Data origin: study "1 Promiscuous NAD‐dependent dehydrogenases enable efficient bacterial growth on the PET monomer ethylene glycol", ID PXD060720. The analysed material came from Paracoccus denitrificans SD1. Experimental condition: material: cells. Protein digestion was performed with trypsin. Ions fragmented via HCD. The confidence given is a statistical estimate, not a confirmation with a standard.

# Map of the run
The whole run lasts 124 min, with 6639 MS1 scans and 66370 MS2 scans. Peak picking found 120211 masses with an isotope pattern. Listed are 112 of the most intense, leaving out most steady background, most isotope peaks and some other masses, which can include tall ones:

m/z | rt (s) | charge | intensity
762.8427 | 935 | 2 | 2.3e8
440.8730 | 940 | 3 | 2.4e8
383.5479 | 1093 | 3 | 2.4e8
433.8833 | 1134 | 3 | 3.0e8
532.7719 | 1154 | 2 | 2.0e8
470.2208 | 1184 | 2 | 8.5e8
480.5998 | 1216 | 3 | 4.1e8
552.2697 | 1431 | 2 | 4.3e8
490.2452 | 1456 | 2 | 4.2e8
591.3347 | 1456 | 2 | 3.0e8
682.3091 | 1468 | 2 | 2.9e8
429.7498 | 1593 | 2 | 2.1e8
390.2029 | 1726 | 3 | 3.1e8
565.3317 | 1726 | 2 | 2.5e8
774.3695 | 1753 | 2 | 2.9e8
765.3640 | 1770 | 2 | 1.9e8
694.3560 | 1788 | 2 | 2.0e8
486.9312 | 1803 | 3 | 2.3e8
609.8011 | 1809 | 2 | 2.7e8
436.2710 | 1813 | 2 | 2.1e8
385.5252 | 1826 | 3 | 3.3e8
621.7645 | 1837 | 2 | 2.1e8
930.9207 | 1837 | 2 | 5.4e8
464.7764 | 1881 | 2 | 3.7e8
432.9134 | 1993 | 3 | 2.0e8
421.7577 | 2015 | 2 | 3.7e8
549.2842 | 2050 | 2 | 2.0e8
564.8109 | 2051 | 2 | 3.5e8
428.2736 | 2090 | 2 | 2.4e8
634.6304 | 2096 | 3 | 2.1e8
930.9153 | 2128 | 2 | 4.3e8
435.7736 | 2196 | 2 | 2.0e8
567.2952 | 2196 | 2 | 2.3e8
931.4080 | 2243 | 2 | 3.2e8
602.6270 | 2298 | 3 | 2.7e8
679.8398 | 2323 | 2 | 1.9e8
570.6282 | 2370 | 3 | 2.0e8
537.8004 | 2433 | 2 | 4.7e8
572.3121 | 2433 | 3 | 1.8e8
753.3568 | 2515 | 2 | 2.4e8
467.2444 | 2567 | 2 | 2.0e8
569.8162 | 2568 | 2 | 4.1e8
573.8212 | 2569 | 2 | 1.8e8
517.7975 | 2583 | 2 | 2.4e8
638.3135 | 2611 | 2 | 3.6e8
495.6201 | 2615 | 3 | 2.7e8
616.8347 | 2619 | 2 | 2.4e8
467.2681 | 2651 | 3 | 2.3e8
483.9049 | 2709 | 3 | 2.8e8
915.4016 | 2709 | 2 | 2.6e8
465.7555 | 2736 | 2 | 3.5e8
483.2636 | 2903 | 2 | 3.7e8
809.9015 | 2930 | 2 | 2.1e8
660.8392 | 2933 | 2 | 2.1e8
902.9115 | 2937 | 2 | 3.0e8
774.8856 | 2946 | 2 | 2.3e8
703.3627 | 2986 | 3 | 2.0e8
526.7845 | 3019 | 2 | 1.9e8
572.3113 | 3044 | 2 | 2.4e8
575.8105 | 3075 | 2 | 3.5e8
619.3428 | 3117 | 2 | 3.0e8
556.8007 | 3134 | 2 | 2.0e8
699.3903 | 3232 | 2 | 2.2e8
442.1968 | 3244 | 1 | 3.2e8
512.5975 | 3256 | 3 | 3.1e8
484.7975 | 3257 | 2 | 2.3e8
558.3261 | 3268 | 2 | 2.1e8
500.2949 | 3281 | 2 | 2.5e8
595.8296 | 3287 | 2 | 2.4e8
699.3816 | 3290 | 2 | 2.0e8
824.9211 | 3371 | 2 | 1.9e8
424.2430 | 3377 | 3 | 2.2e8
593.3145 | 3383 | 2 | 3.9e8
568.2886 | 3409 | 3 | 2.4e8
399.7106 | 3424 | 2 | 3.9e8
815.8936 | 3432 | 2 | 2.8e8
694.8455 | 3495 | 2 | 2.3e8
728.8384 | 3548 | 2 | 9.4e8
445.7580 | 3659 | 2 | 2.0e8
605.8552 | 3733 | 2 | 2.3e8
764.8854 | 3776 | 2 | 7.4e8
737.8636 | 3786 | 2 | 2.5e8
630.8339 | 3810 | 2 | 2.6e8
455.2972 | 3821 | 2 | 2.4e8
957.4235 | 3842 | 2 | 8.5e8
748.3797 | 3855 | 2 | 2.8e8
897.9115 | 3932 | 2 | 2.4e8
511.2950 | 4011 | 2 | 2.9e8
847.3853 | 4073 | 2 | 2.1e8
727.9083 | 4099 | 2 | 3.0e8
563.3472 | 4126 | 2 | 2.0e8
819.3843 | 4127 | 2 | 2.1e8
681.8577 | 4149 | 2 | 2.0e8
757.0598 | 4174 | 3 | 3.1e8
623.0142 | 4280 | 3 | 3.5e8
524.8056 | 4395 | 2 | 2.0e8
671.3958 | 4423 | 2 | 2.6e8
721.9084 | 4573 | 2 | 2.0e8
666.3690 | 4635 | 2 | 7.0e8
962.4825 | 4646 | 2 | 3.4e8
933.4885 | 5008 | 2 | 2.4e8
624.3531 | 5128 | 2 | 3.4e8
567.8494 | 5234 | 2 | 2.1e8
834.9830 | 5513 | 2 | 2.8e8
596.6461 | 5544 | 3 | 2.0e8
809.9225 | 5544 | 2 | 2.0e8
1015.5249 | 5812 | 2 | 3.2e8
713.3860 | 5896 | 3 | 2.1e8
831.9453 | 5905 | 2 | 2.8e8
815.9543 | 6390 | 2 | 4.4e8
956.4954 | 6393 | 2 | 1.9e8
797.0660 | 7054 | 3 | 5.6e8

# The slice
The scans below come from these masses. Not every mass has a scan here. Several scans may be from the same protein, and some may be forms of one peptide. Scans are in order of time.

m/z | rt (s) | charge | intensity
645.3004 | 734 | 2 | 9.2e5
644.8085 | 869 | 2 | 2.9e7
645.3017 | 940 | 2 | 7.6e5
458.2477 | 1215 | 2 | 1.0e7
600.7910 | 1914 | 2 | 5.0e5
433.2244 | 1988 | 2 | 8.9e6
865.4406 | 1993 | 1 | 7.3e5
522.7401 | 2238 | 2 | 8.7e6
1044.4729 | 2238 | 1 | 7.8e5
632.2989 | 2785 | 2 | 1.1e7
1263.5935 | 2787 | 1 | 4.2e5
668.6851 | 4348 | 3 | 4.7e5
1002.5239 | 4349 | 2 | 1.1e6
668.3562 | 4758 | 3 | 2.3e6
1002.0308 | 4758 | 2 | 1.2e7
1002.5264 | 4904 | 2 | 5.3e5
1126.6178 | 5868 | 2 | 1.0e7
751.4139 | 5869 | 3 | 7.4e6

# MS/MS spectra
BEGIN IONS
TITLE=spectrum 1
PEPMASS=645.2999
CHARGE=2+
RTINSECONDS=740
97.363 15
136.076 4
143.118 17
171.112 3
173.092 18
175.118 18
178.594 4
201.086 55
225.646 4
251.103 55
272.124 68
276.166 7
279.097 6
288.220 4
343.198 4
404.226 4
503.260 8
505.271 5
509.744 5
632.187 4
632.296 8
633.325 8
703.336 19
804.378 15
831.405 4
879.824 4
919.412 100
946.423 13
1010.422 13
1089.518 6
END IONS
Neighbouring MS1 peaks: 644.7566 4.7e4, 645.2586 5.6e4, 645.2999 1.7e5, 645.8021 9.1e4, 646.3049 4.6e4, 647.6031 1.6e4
Sequences that fit:
1) AEAVN(+0.98)TAEGEAAR [0.99]
Protein: Protein HflK (Pden_3670, A1B893)
Annotation:
  143.118 int AV-CO
  171.112 int AV
  173.092 a(2)
  175.118 y(1)
  201.086 b(2)
  272.124 b(3)
  503.260 y(5)
  509.744 y(10)++
  632.296 y(6)
  703.336 y(7)
  804.378 y(8)
  919.412 y(9)
  1089.518 y(11)

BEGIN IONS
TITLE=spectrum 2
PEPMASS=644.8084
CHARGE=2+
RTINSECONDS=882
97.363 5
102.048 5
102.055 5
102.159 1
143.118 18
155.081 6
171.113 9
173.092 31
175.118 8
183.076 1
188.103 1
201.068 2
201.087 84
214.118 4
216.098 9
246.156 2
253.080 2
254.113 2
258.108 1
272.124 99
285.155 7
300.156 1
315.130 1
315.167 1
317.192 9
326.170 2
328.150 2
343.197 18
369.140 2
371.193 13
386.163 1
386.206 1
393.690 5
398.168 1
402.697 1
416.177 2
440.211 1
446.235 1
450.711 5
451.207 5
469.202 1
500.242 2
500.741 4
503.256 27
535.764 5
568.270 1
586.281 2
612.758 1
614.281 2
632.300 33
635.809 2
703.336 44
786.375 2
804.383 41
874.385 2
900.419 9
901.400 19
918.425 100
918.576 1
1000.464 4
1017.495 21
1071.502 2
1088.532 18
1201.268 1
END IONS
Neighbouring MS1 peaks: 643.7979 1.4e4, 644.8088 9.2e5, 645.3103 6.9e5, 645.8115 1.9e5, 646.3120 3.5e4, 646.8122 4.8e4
Against scan 1, this peptide measures about 0.98 Da lighter. The peaks in common include that scan's b(2), b(3), y(1), y(5), y(6), y(7) and y(8). Shifted by that mass: scan 1's y(9) to 918.425, y(11) to 1088.532.
Sequences that fit:
1) AEAVNTAEGEAAR [0.99]
Protein: Protein HflK (Pden_3670, A1B893)
Annotation:
  102.055 imm E
  143.118 int AV-CO
  171.113 int AV
  173.092 a(2)
  175.118 y(1)
  183.076 b(2)-H2O
  188.103 int NT-CO
  201.087 b(2)
  214.118 int VN
  216.098 int NT
  246.156 y(2)
  254.113 b(3)-H2O
  258.108 int AEG
  272.124 b(3)
  285.155 int AVN
  300.156 int EAV
  315.167 int VNT
  317.192 y(3)
  343.197 a(4)
  371.193 b(4)
  386.206 int AVNT
  393.690 y(8)-H2O++
  402.697 y(8)++
  416.177 int NTAE
  446.235 y(4)
  450.711 y(9)-H2O++
  451.207 y(9)-NH3++
  500.242 y(10)-H2O++
  500.741 y(10)-NH3++
  503.256 y(5)
  535.764 y(11)-H2O++
  568.270 b(6)-H2O
  586.281 b(6)
  632.300 y(6)
  635.809 precursor-H2O++
  703.336 y(7)
  804.383 y(8)
  900.419 y(9)-H2O
  901.400 y(9)-NH3
  918.425 y(9)
  1000.464 y(10)-NH3
  1017.495 y(10)
  1071.502 y(11)-NH3
  1088.532 y(11)

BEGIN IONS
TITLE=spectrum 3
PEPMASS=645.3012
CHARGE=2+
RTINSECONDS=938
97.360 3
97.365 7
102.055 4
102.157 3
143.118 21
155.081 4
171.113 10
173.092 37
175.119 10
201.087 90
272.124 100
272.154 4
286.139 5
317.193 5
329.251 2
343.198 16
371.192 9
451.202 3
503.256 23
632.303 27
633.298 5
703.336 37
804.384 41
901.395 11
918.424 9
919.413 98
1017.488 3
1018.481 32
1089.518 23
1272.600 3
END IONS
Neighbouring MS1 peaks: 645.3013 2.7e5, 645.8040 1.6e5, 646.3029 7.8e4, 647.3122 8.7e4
Same precursor as scan 1, but 3 min later. The peaks in common include that scan's b(3), y(1), y(5), y(6), y(7), y(8), y(9) and y(11).
Sequences that fit:
1) AEAVN(+0.98)TAEGEAAR [0.99]
Protein: Protein HflK (Pden_3670, A1B893)
Annotation:
  102.055 imm E
  143.118 int AV-CO
  171.113 int AV
  173.092 a(2)
  175.119 y(1)
  201.087 b(2)
  272.124 b(3)
  286.139 int AVN(+0.98)
  317.193 y(3)
  343.198 a(4)
  371.192 b(4)
  451.202 y(9)-H2O++
  503.256 y(5)
  632.303 y(6)
  703.336 y(7)
  804.384 y(8)
  901.395 y(9)-H2O
  919.413 y(9)
  1018.481 y(10)
  1089.518 y(11)

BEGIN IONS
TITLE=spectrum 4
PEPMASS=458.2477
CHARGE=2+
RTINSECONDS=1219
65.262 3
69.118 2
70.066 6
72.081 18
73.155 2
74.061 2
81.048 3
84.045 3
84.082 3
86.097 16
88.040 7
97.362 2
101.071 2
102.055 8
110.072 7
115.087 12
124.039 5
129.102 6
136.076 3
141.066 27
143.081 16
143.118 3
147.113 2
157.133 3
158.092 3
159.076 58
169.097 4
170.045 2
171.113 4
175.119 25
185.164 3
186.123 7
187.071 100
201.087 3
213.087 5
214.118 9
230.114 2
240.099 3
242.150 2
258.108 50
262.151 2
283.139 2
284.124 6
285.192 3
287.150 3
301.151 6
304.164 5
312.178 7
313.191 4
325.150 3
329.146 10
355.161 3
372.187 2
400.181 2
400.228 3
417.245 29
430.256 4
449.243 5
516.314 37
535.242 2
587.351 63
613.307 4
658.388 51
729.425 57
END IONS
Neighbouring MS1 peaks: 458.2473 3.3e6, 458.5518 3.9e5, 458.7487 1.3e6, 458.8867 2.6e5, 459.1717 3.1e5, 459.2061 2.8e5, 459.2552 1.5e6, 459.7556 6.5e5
Sequences that fit:
1) GEAAAVIER [0.99]
Protein: Protein HflK (Pden_3670, A1B893)
Annotation:
  72.081 imm V
  84.045 imm E-H2O
  86.097 imm L/I
  102.055 imm E
  115.087 int AA-CO
  143.081 int AA
  143.118 int AV-CO
  158.092 y(1)-NH3
  159.076 a(2)
  171.113 int AV
  175.119 y(1)
  187.071 b(2)
  201.087 int EA
  214.118 int AAA
  230.114 a(3)
  240.099 b(3)-H2O
  242.150 int AAV
  258.108 b(3)
  301.151 a(4)
  304.164 y(2)
  329.146 b(4)
  372.187 a(5)
  400.181 b(5)
  417.245 y(3)
  449.243 precursor-H2O++
  516.314 y(4)
  587.351 y(5)
  658.388 y(6)
  729.425 y(7)

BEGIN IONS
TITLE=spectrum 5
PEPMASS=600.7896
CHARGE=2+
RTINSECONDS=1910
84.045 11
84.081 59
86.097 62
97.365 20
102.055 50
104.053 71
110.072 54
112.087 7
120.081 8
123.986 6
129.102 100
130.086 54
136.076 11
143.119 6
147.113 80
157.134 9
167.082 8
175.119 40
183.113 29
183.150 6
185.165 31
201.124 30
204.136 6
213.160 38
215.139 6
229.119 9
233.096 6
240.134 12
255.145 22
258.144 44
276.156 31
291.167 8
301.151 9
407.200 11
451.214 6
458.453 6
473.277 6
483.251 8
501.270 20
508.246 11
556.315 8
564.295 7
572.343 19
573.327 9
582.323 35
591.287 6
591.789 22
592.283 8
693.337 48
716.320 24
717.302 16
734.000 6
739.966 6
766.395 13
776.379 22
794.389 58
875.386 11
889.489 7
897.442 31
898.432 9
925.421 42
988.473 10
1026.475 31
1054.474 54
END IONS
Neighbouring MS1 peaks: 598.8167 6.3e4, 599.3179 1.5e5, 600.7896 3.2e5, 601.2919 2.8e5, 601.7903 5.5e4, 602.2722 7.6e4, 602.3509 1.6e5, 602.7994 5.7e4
Sequences that fit:
1) RMYLETMEK [0.99]
Protein: Protein HflK (Pden_3670, A1B893)
Annotation:
  84.045 imm E-H2O
  84.081 imm K-NH3
  86.097 imm L/I
  102.055 imm E
  104.053 imm M
  112.087 imm R-NH3
  129.102 y(1)-H2O
  130.086 y(1)-NH3
  136.076 imm Y
  147.113 y(1)
  233.096 int TM
  258.144 y(2)-H2O
  276.156 y(2)
  407.200 y(3)
  451.214 b(3)
  508.246 y(4)
  564.295 b(4)
  591.789 precursor-H2O++
  592.283 precursor-NH3++
  693.337 b(5)
  766.395 a(6)
  776.379 b(6)-H2O
  794.389 b(6)
  925.421 b(7)
  1026.475 y(8)-H2O
  1054.474 b(8)

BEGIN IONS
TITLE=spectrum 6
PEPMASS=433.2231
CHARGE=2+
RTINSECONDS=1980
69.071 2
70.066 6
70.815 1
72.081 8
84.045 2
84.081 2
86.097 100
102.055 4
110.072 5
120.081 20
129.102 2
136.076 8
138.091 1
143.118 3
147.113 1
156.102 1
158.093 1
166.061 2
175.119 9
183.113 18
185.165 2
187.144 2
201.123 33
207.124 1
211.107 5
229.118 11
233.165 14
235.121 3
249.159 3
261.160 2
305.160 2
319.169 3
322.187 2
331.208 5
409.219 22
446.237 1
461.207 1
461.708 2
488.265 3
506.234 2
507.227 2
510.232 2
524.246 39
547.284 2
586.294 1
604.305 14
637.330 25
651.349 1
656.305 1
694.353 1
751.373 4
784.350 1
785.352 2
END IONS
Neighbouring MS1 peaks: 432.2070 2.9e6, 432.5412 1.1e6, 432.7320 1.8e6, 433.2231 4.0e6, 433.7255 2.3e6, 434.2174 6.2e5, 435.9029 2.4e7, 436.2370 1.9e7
Sequences that fit:
1) EVIDSFR [0.99]
Protein: Protein HflK (Pden_3670, A1B893)
Annotation:
  72.081 imm V
  84.045 imm E-H2O
  86.097 imm L/I
  102.055 a(1)
  120.081 imm F
  158.093 y(1)-NH3
  175.119 y(1)
  201.123 a(2)
  211.107 b(2)-H2O
  229.118 b(2)
  305.160 y(2)-NH3
  319.169 y(5)++
  322.187 y(2)
  409.219 y(3)
  506.234 y(4)-H2O
  524.246 y(4)
  637.330 y(5)

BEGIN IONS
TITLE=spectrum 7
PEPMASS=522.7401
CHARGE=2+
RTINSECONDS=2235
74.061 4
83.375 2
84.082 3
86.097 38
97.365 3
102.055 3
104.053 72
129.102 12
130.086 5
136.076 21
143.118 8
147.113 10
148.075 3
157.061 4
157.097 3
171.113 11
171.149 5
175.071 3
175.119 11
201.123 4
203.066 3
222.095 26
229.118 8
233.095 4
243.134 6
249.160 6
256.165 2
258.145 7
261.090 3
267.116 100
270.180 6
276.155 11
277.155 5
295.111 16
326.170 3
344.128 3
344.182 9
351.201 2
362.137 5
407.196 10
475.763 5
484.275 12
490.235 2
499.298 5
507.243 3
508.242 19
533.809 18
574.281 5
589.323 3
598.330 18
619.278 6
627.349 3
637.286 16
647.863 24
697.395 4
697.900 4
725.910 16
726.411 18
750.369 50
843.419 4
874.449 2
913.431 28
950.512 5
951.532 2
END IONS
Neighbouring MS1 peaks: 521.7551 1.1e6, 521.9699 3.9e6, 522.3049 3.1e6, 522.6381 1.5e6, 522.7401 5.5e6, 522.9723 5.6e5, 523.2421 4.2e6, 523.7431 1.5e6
Against scan 5, this peptide measures about 156.10 Da lighter. Recurring here: scan 5's y(1), y(2), y(3) and y(4). Moved by the same mass: that scan's b(3) to 295.111 (b(2) here).
Sequences that fit:
1) MYLETMEK [0.99]
Protein: Protein HflK (Pden_3670, A1B893)
Annotation:
  74.061 imm T
  84.082 imm K-NH3
  86.097 imm L/I
  102.055 imm E
  104.053 imm M
  129.102 y(1)-H2O
  130.086 y(1)-NH3
  136.076 imm Y
  147.113 y(1)
  233.095 int TM
  243.134 int LE
  249.160 int YL-CO
  258.145 y(2)-H2O
  261.090 int ME
  267.116 a(2)
  276.155 y(2)
  277.155 int YL
  295.111 b(2)
  326.170 int LET-H2O
  344.128 int ETM-H2O
  344.182 int LET
  362.137 int ETM
  407.196 y(3)
  490.235 y(4)-H2O
  507.243 int YLET
  508.242 y(4)
  619.278 y(5)-H2O
  637.286 y(5)
  750.369 y(6)
  913.431 y(7)

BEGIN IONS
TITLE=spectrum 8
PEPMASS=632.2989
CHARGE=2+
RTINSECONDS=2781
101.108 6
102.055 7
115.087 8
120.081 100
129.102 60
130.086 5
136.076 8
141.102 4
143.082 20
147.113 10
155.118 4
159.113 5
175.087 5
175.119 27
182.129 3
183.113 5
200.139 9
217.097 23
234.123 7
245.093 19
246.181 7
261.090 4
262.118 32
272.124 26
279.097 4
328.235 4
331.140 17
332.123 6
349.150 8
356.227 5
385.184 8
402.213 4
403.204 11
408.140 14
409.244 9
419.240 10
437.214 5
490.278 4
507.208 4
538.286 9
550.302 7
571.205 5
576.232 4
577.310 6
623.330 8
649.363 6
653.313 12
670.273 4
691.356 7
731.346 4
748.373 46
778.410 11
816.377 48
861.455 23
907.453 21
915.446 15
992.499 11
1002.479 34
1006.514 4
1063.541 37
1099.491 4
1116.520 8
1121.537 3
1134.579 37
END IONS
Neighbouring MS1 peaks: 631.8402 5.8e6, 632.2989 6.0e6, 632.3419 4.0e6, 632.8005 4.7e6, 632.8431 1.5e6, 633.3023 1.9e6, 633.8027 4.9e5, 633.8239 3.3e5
Sequences that fit:
1) FNSVYDEYVK [0.99]
Protein: Protein HflK (Pden_3670, A1B893)
Annotation:
  101.108 imm K
  102.055 imm E
  120.081 imm F
  129.102 y(1)-H2O
  130.086 y(1)-NH3
  136.076 imm Y
  147.113 y(1)
  234.123 a(2)
  245.093 b(2)-NH3
  246.181 y(2)
  262.118 b(2)
  331.140 b(3)-H2O
  332.123 b(3)-NH3
  349.150 b(3)
  408.140 int YDE
  409.244 y(3)
  507.208 int VYDE
  538.286 y(4)
  571.205 int YDEY
  653.313 y(5)
  816.377 y(6)
  915.446 y(7)
  1002.479 y(8)
  1116.520 y(9)
Probable second peptide in the scan: KAGVEEVIFDR/2 at m/z 631.84, with y(1) 175.119, b(2) 200.139, b(4) 356.227, y(3) 437.214, y(4) 550.302, y(5) 649.363, y(6) 778.410, y(7) 907.453, y(8) 1006.514, y(9) 1063.541, y(10) 1134.579

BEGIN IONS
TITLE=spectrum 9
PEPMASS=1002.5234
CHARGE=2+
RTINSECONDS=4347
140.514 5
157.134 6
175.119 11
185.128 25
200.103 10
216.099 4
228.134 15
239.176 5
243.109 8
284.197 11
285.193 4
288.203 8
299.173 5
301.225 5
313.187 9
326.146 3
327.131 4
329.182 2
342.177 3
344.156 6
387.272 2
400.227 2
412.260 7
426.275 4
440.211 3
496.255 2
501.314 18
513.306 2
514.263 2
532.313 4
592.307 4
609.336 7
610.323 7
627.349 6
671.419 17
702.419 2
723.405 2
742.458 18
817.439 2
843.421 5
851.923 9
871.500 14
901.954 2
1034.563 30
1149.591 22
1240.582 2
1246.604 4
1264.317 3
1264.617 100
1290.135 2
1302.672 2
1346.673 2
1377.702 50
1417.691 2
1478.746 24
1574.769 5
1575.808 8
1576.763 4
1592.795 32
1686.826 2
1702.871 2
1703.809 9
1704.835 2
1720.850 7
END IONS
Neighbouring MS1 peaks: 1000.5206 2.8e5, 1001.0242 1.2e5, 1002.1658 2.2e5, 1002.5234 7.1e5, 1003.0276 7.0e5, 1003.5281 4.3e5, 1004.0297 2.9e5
Sequences that fit:
1) LAVQNTLN(+0.98)DYEAGINVLR [0.99]
Protein: Protein HflK (Pden_3670, A1B893)
Annotation:
  157.134 a(2)
  175.119 y(1)
  185.128 b(2)
  216.099 int NT
  228.134 int VQ
  243.109 int QN
  284.197 b(3)
  288.203 y(2)
  299.173 int AVQ
  326.146 int QNT-H2O
  329.182 int NTL
  342.177 int VQN
  344.156 int QNT
  387.272 y(3)
  412.260 b(4)
  501.314 y(4)
  609.336 b(6)-H2O
  610.323 b(6)-NH3
  627.349 b(6)
  671.419 y(6)
  723.405 b(7)-NH3
  742.458 y(7)
  851.923 y(15)-H2O++
  871.500 y(8)
  901.954 y(16)-NH3++
  1034.563 y(9)
  1149.591 y(10)
  1246.604 y(11)-H2O
  1264.617 y(11)
  1377.702 y(12)
  1478.746 y(13)
  1574.769 y(14)-H2O
  1592.795 y(14)
  1720.850 y(15)

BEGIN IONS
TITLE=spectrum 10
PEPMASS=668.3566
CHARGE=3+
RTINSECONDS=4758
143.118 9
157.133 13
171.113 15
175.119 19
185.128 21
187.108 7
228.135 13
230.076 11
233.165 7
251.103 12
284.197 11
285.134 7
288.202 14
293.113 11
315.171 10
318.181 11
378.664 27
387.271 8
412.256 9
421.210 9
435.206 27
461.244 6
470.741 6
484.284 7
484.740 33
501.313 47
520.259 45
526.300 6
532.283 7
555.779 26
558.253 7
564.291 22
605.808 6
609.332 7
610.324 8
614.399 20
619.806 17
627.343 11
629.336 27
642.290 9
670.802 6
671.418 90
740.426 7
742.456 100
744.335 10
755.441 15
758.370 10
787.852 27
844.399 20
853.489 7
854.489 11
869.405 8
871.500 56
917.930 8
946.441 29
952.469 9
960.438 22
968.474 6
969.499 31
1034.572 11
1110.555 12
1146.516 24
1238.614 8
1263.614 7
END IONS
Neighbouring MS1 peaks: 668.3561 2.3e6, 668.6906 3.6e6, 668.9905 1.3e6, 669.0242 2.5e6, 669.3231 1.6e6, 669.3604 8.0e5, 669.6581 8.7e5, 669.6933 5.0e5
Compared with scan 9, this peptide measures about 0.98 Da lighter. Shared peaks include scan 9's y(1), y(2), y(3), y(4), y(6), y(7), y(8) and y(9).
Sequences that fit:
1) LAVQNTLNDYEAGINVLR [0.99]
Protein: Protein HflK (Pden_3670, A1B893)
Annotation:
  157.133 a(2)
  175.119 y(1)
  185.128 b(2)
  228.135 int VQ
  230.076 int ND
  284.197 b(3)
  288.202 y(2)
  293.113 int YE
  387.271 y(3)
  412.256 b(4)
  484.284 y(4)-NH3
  501.313 y(4)
  526.300 b(5)
  609.332 b(6)-H2O
  610.324 b(6)-NH3
  614.399 y(5)
  627.343 b(6)
  671.418 y(6)
  740.426 b(7)
  742.456 y(7)
  853.489 y(8)-H2O
  871.500 y(8)
  952.469 b(9)-NH3
  969.499 b(9)
  1034.572 y(9)
Probable second peptide in the scan: IGFLSFGHWSDEPASQAR/3 at m/z 668.99, with b(2) 171.113, b(3) 318.181, y(4) 461.244, y(5) 532.283, y(6) 629.336, y(9) 960.438, y(10) 1146.516

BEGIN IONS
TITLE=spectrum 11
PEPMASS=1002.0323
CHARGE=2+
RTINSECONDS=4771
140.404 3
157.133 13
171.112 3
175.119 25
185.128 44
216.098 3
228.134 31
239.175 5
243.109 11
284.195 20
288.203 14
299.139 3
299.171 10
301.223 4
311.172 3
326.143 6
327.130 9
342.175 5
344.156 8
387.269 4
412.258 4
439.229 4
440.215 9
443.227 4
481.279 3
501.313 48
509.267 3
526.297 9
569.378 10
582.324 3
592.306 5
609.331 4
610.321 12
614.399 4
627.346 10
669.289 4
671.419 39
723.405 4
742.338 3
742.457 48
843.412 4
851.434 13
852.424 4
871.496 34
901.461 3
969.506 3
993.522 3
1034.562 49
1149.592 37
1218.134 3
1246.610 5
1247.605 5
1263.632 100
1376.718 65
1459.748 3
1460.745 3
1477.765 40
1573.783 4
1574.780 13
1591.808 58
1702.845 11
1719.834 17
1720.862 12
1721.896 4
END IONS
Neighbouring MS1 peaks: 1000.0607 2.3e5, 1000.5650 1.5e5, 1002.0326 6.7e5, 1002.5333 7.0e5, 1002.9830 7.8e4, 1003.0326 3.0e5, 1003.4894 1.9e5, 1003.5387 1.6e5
Same neutral mass as scan 10, in a different charge state and at about the same time. Recurring here: scan 10's y(2), y(3), y(4), y(5), y(6), y(7), y(8) and y(9).
Sequences that fit:
1) LAVQNTLNDYEAGINVLR [0.99]
Protein: Protein HflK (Pden_3670, A1B893)
Annotation:
  157.133 a(2)
  171.112 int AV
  175.119 y(1)
  185.128 b(2)
  216.098 int NT
  228.134 int VQ
  243.109 int QN
  284.195 b(3)
  288.203 y(2)
  299.171 int AVQ
  342.175 int VQN
  344.156 int QNT
  387.269 y(3)
  412.258 b(4)
  443.227 int VQNT
  501.313 y(4)
  509.267 b(5)-NH3
  526.297 b(5)
  609.331 b(6)-H2O
  610.321 b(6)-NH3
  614.399 y(5)
  627.346 b(6)
  671.419 y(6)
  723.405 b(7)-NH3
  742.457 y(7)
  851.434 y(15)-H2O++
  871.496 y(8)
  901.461 y(16)-NH3++
  969.506 b(9)
  993.522 precursor-NH3++
  1034.562 y(9)
  1149.592 y(10)
  1246.610 y(11)-NH3
  1247.605 y(11)-NH3 isotope
  1263.632 y(11)
  1376.718 y(12)
  1459.748 y(13)-H2O
  1460.745 y(13)-NH3
  1477.765 y(13)
  1573.783 y(14)-H2O
  1574.780 y(14)-NH3
  1591.808 y(14)
  1702.845 y(15)-NH3

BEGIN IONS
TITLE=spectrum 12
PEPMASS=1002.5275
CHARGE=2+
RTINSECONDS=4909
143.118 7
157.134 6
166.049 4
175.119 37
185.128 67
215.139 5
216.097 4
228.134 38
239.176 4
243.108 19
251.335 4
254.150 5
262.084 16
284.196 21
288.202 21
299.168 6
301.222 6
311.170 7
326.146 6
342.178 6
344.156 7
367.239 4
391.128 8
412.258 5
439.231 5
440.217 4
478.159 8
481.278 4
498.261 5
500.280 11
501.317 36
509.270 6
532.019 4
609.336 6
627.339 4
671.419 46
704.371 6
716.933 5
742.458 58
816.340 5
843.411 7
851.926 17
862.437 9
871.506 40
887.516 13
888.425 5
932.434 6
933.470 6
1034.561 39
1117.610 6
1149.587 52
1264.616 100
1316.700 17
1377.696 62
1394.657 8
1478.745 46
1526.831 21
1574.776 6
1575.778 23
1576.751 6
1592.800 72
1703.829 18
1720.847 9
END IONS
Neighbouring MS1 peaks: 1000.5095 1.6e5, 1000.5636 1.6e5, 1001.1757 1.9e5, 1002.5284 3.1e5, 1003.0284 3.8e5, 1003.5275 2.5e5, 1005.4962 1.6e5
The same precursor as scan 9, but 9 min later. The peaks in common include that scan's y(8), y(9), y(10), y(11), y(12), y(13), y(14) and y(15).
Sequences that fit:
1) LAVQNTLN(+0.98)DYEAGINVLR [0.99]
Protein: Protein HflK (Pden_3670, A1B893)
Annotation:
  157.134 a(2)
  175.119 y(1)
  185.128 b(2)
  215.139 int TL
  216.097 int NT
  228.134 int VQ
  243.108 int QN
  284.196 b(3)
  288.202 y(2)
  299.168 int AVQ
  326.146 int QNT-H2O
  342.178 int VQN
  344.156 int QNT
  412.258 b(4)
  501.317 y(4)
  509.270 b(5)-NH3
  609.336 b(6)-H2O
  627.339 b(6)
  671.419 y(6)
  742.458 y(7)
  851.926 y(15)-H2O++
  871.506 y(8)
  1034.561 y(9)
  1149.587 y(10)
  1264.616 y(11)
  1377.696 y(12)
  1478.745 y(13)
  1574.776 y(14)-H2O
  1575.778 y(14)-NH3
  1592.800 y(14)
  1703.829 y(15)-NH3
  1720.847 y(15)

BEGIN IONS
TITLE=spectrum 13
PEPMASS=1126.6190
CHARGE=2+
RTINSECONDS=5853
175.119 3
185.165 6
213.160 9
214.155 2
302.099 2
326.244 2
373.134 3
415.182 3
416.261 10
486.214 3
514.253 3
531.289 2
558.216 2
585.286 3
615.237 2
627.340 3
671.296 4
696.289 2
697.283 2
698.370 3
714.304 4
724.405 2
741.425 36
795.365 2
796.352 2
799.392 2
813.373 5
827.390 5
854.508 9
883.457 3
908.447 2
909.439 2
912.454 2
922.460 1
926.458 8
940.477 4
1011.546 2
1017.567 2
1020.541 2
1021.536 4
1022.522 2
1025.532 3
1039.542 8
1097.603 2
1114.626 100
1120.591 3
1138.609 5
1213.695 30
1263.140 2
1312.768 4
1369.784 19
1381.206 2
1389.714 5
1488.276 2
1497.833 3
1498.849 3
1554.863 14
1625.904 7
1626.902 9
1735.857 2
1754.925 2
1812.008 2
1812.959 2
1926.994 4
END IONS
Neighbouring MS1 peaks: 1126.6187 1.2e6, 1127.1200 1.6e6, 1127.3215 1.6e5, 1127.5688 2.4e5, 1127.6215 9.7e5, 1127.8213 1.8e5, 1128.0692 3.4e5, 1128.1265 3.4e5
Sequences that fit:
1) VILDGEAGQGVVPYLPLDQLR [0.99]
Protein: Protein HflK (Pden_3670, A1B893)
Annotation:
  175.119 y(1)
  185.165 a(2)
  213.160 b(2)
  302.099 int DGE
  326.244 b(3)
  373.134 int DGEA
  415.182 int LDGE
  416.261 y(3)
  531.289 y(4)
  627.340 b(6)
  698.370 b(7)
  724.405 y(6)-NH3
  741.425 y(6)
  854.508 y(7)
  883.457 b(9)
  922.460 b(10)-H2O
  940.477 b(10)
  1011.546 a(11)
  1017.567 y(8)
  1020.541 y(19)++
  1021.536 b(11)-H2O
  1022.522 b(11)-NH3
  1039.542 b(11)
  1097.603 y(9)-NH3
  1114.626 y(9)
  1120.591 b(12)-H2O
  1138.609 b(12)
  1213.695 y(10)
  1312.768 y(11)
  1369.784 y(12)
  1497.833 y(13)
  1554.863 y(14)
  1625.904 y(15)
  1626.902 y(15) isotope
  1926.994 y(18)

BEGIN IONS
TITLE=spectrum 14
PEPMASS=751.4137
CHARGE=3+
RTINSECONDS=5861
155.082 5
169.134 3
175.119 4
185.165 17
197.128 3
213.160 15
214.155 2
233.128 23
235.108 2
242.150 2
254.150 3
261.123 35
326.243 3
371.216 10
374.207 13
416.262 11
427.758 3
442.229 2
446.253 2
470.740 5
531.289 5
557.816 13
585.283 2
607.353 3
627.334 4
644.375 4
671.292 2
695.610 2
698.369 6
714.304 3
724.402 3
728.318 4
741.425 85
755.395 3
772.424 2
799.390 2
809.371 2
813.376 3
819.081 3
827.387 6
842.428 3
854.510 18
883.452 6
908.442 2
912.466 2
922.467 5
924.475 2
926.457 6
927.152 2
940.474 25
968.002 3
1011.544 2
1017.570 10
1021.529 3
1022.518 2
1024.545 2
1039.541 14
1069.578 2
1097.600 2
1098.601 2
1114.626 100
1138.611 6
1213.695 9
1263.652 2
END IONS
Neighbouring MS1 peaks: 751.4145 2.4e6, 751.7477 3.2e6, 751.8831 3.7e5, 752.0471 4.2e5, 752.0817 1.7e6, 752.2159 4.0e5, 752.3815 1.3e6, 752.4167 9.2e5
The same neutral mass as scan 13, in a different charge state and at about the same time. Shared peaks include that scan's y(1), y(3), y(4), y(6), y(7), y(8), y(9) and y(10).
Sequences that fit:
1) VILDGEAGQGVVPYLPLDQLR [0.99]
Protein: Protein HflK (Pden_3670, A1B893)
Annotation:
  169.134 int VP-CO
  175.119 y(1)
  185.165 a(2)
  197.128 int VP
  213.160 b(2)
  214.155 int QL-CO
  233.128 int PY-CO
  242.150 int QL
  261.123 int PY
  326.243 b(3)
  371.216 y(6)++
  374.207 int PYL
  416.262 y(3)
  427.758 y(7)++
  531.289 y(4)
  557.816 y(9)++
  607.353 y(10)++
  627.334 b(6)
  644.375 y(5)
  698.369 b(7)
  724.402 y(6)-NH3
  741.425 y(6)
  755.395 b(8)
  854.510 y(7)
  883.452 b(9)
  922.467 b(10)-H2O
  940.474 b(10)
  1011.544 y(19)-H2O++
  1017.570 y(8)
  1021.529 b(11)-H2O
  1022.518 b(11)-NH3
  1039.541 b(11)
  1097.600 y(9)-NH3
  1098.601 y(9)-NH3 isotope
  1114.626 y(9)
  1138.611 b(12)
  1213.695 y(10)

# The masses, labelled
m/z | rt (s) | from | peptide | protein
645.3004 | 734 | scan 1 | AEAVN(+0.98)TAEGEAAR | Protein HflK (A1B893)
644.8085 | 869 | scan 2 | AEAVNTAEGEAAR | Protein HflK (A1B893)
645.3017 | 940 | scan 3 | AEAVN(+0.98)TAEGEAAR | Protein HflK (A1B893)
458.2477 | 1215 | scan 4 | GEAAAVIER | Protein HflK (A1B893)
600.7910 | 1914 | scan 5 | RMYLETMEK | Protein HflK (A1B893)
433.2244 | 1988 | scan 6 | EVIDSFR | Protein HflK (A1B893)
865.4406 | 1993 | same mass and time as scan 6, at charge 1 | EVIDSFR | Protein HflK (A1B893)
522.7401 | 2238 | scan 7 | MYLETMEK | Protein HflK (A1B893)
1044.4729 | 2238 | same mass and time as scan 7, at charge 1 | MYLETMEK | Protein HflK (A1B893)
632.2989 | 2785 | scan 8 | FNSVYDEYVK | Protein HflK (A1B893)
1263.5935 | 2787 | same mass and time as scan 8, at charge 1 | FNSVYDEYVK | Protein HflK (A1B893)
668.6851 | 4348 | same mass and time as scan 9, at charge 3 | LAVQNTLN(+0.98)DYEAGINVLR | Protein HflK (A1B893)
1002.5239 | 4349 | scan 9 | LAVQNTLN(+0.98)DYEAGINVLR | Protein HflK (A1B893)
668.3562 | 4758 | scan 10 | LAVQNTLNDYEAGINVLR | Protein HflK (A1B893)
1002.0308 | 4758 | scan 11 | LAVQNTLNDYEAGINVLR | Protein HflK (A1B893)
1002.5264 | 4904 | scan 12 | LAVQNTLN(+0.98)DYEAGINVLR | Protein HflK (A1B893)
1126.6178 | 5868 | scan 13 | VILDGEAGQGVVPYLPLDQLR | Protein HflK (A1B893)
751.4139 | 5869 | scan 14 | VILDGEAGQGVVPYLPLDQLR | Protein HflK (A1B893)

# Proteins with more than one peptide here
- Scans 1, 2, 3, 4, 5, 6, 7, 8, 9, 10, 11, 12, 13 and 14: 8 peptides of Protein HflK (Pden_3670, A1B893). These scans cover residues 242-259, 270-276, 305-313, 319-341, 349-357 and 365-385 of its 399 residues.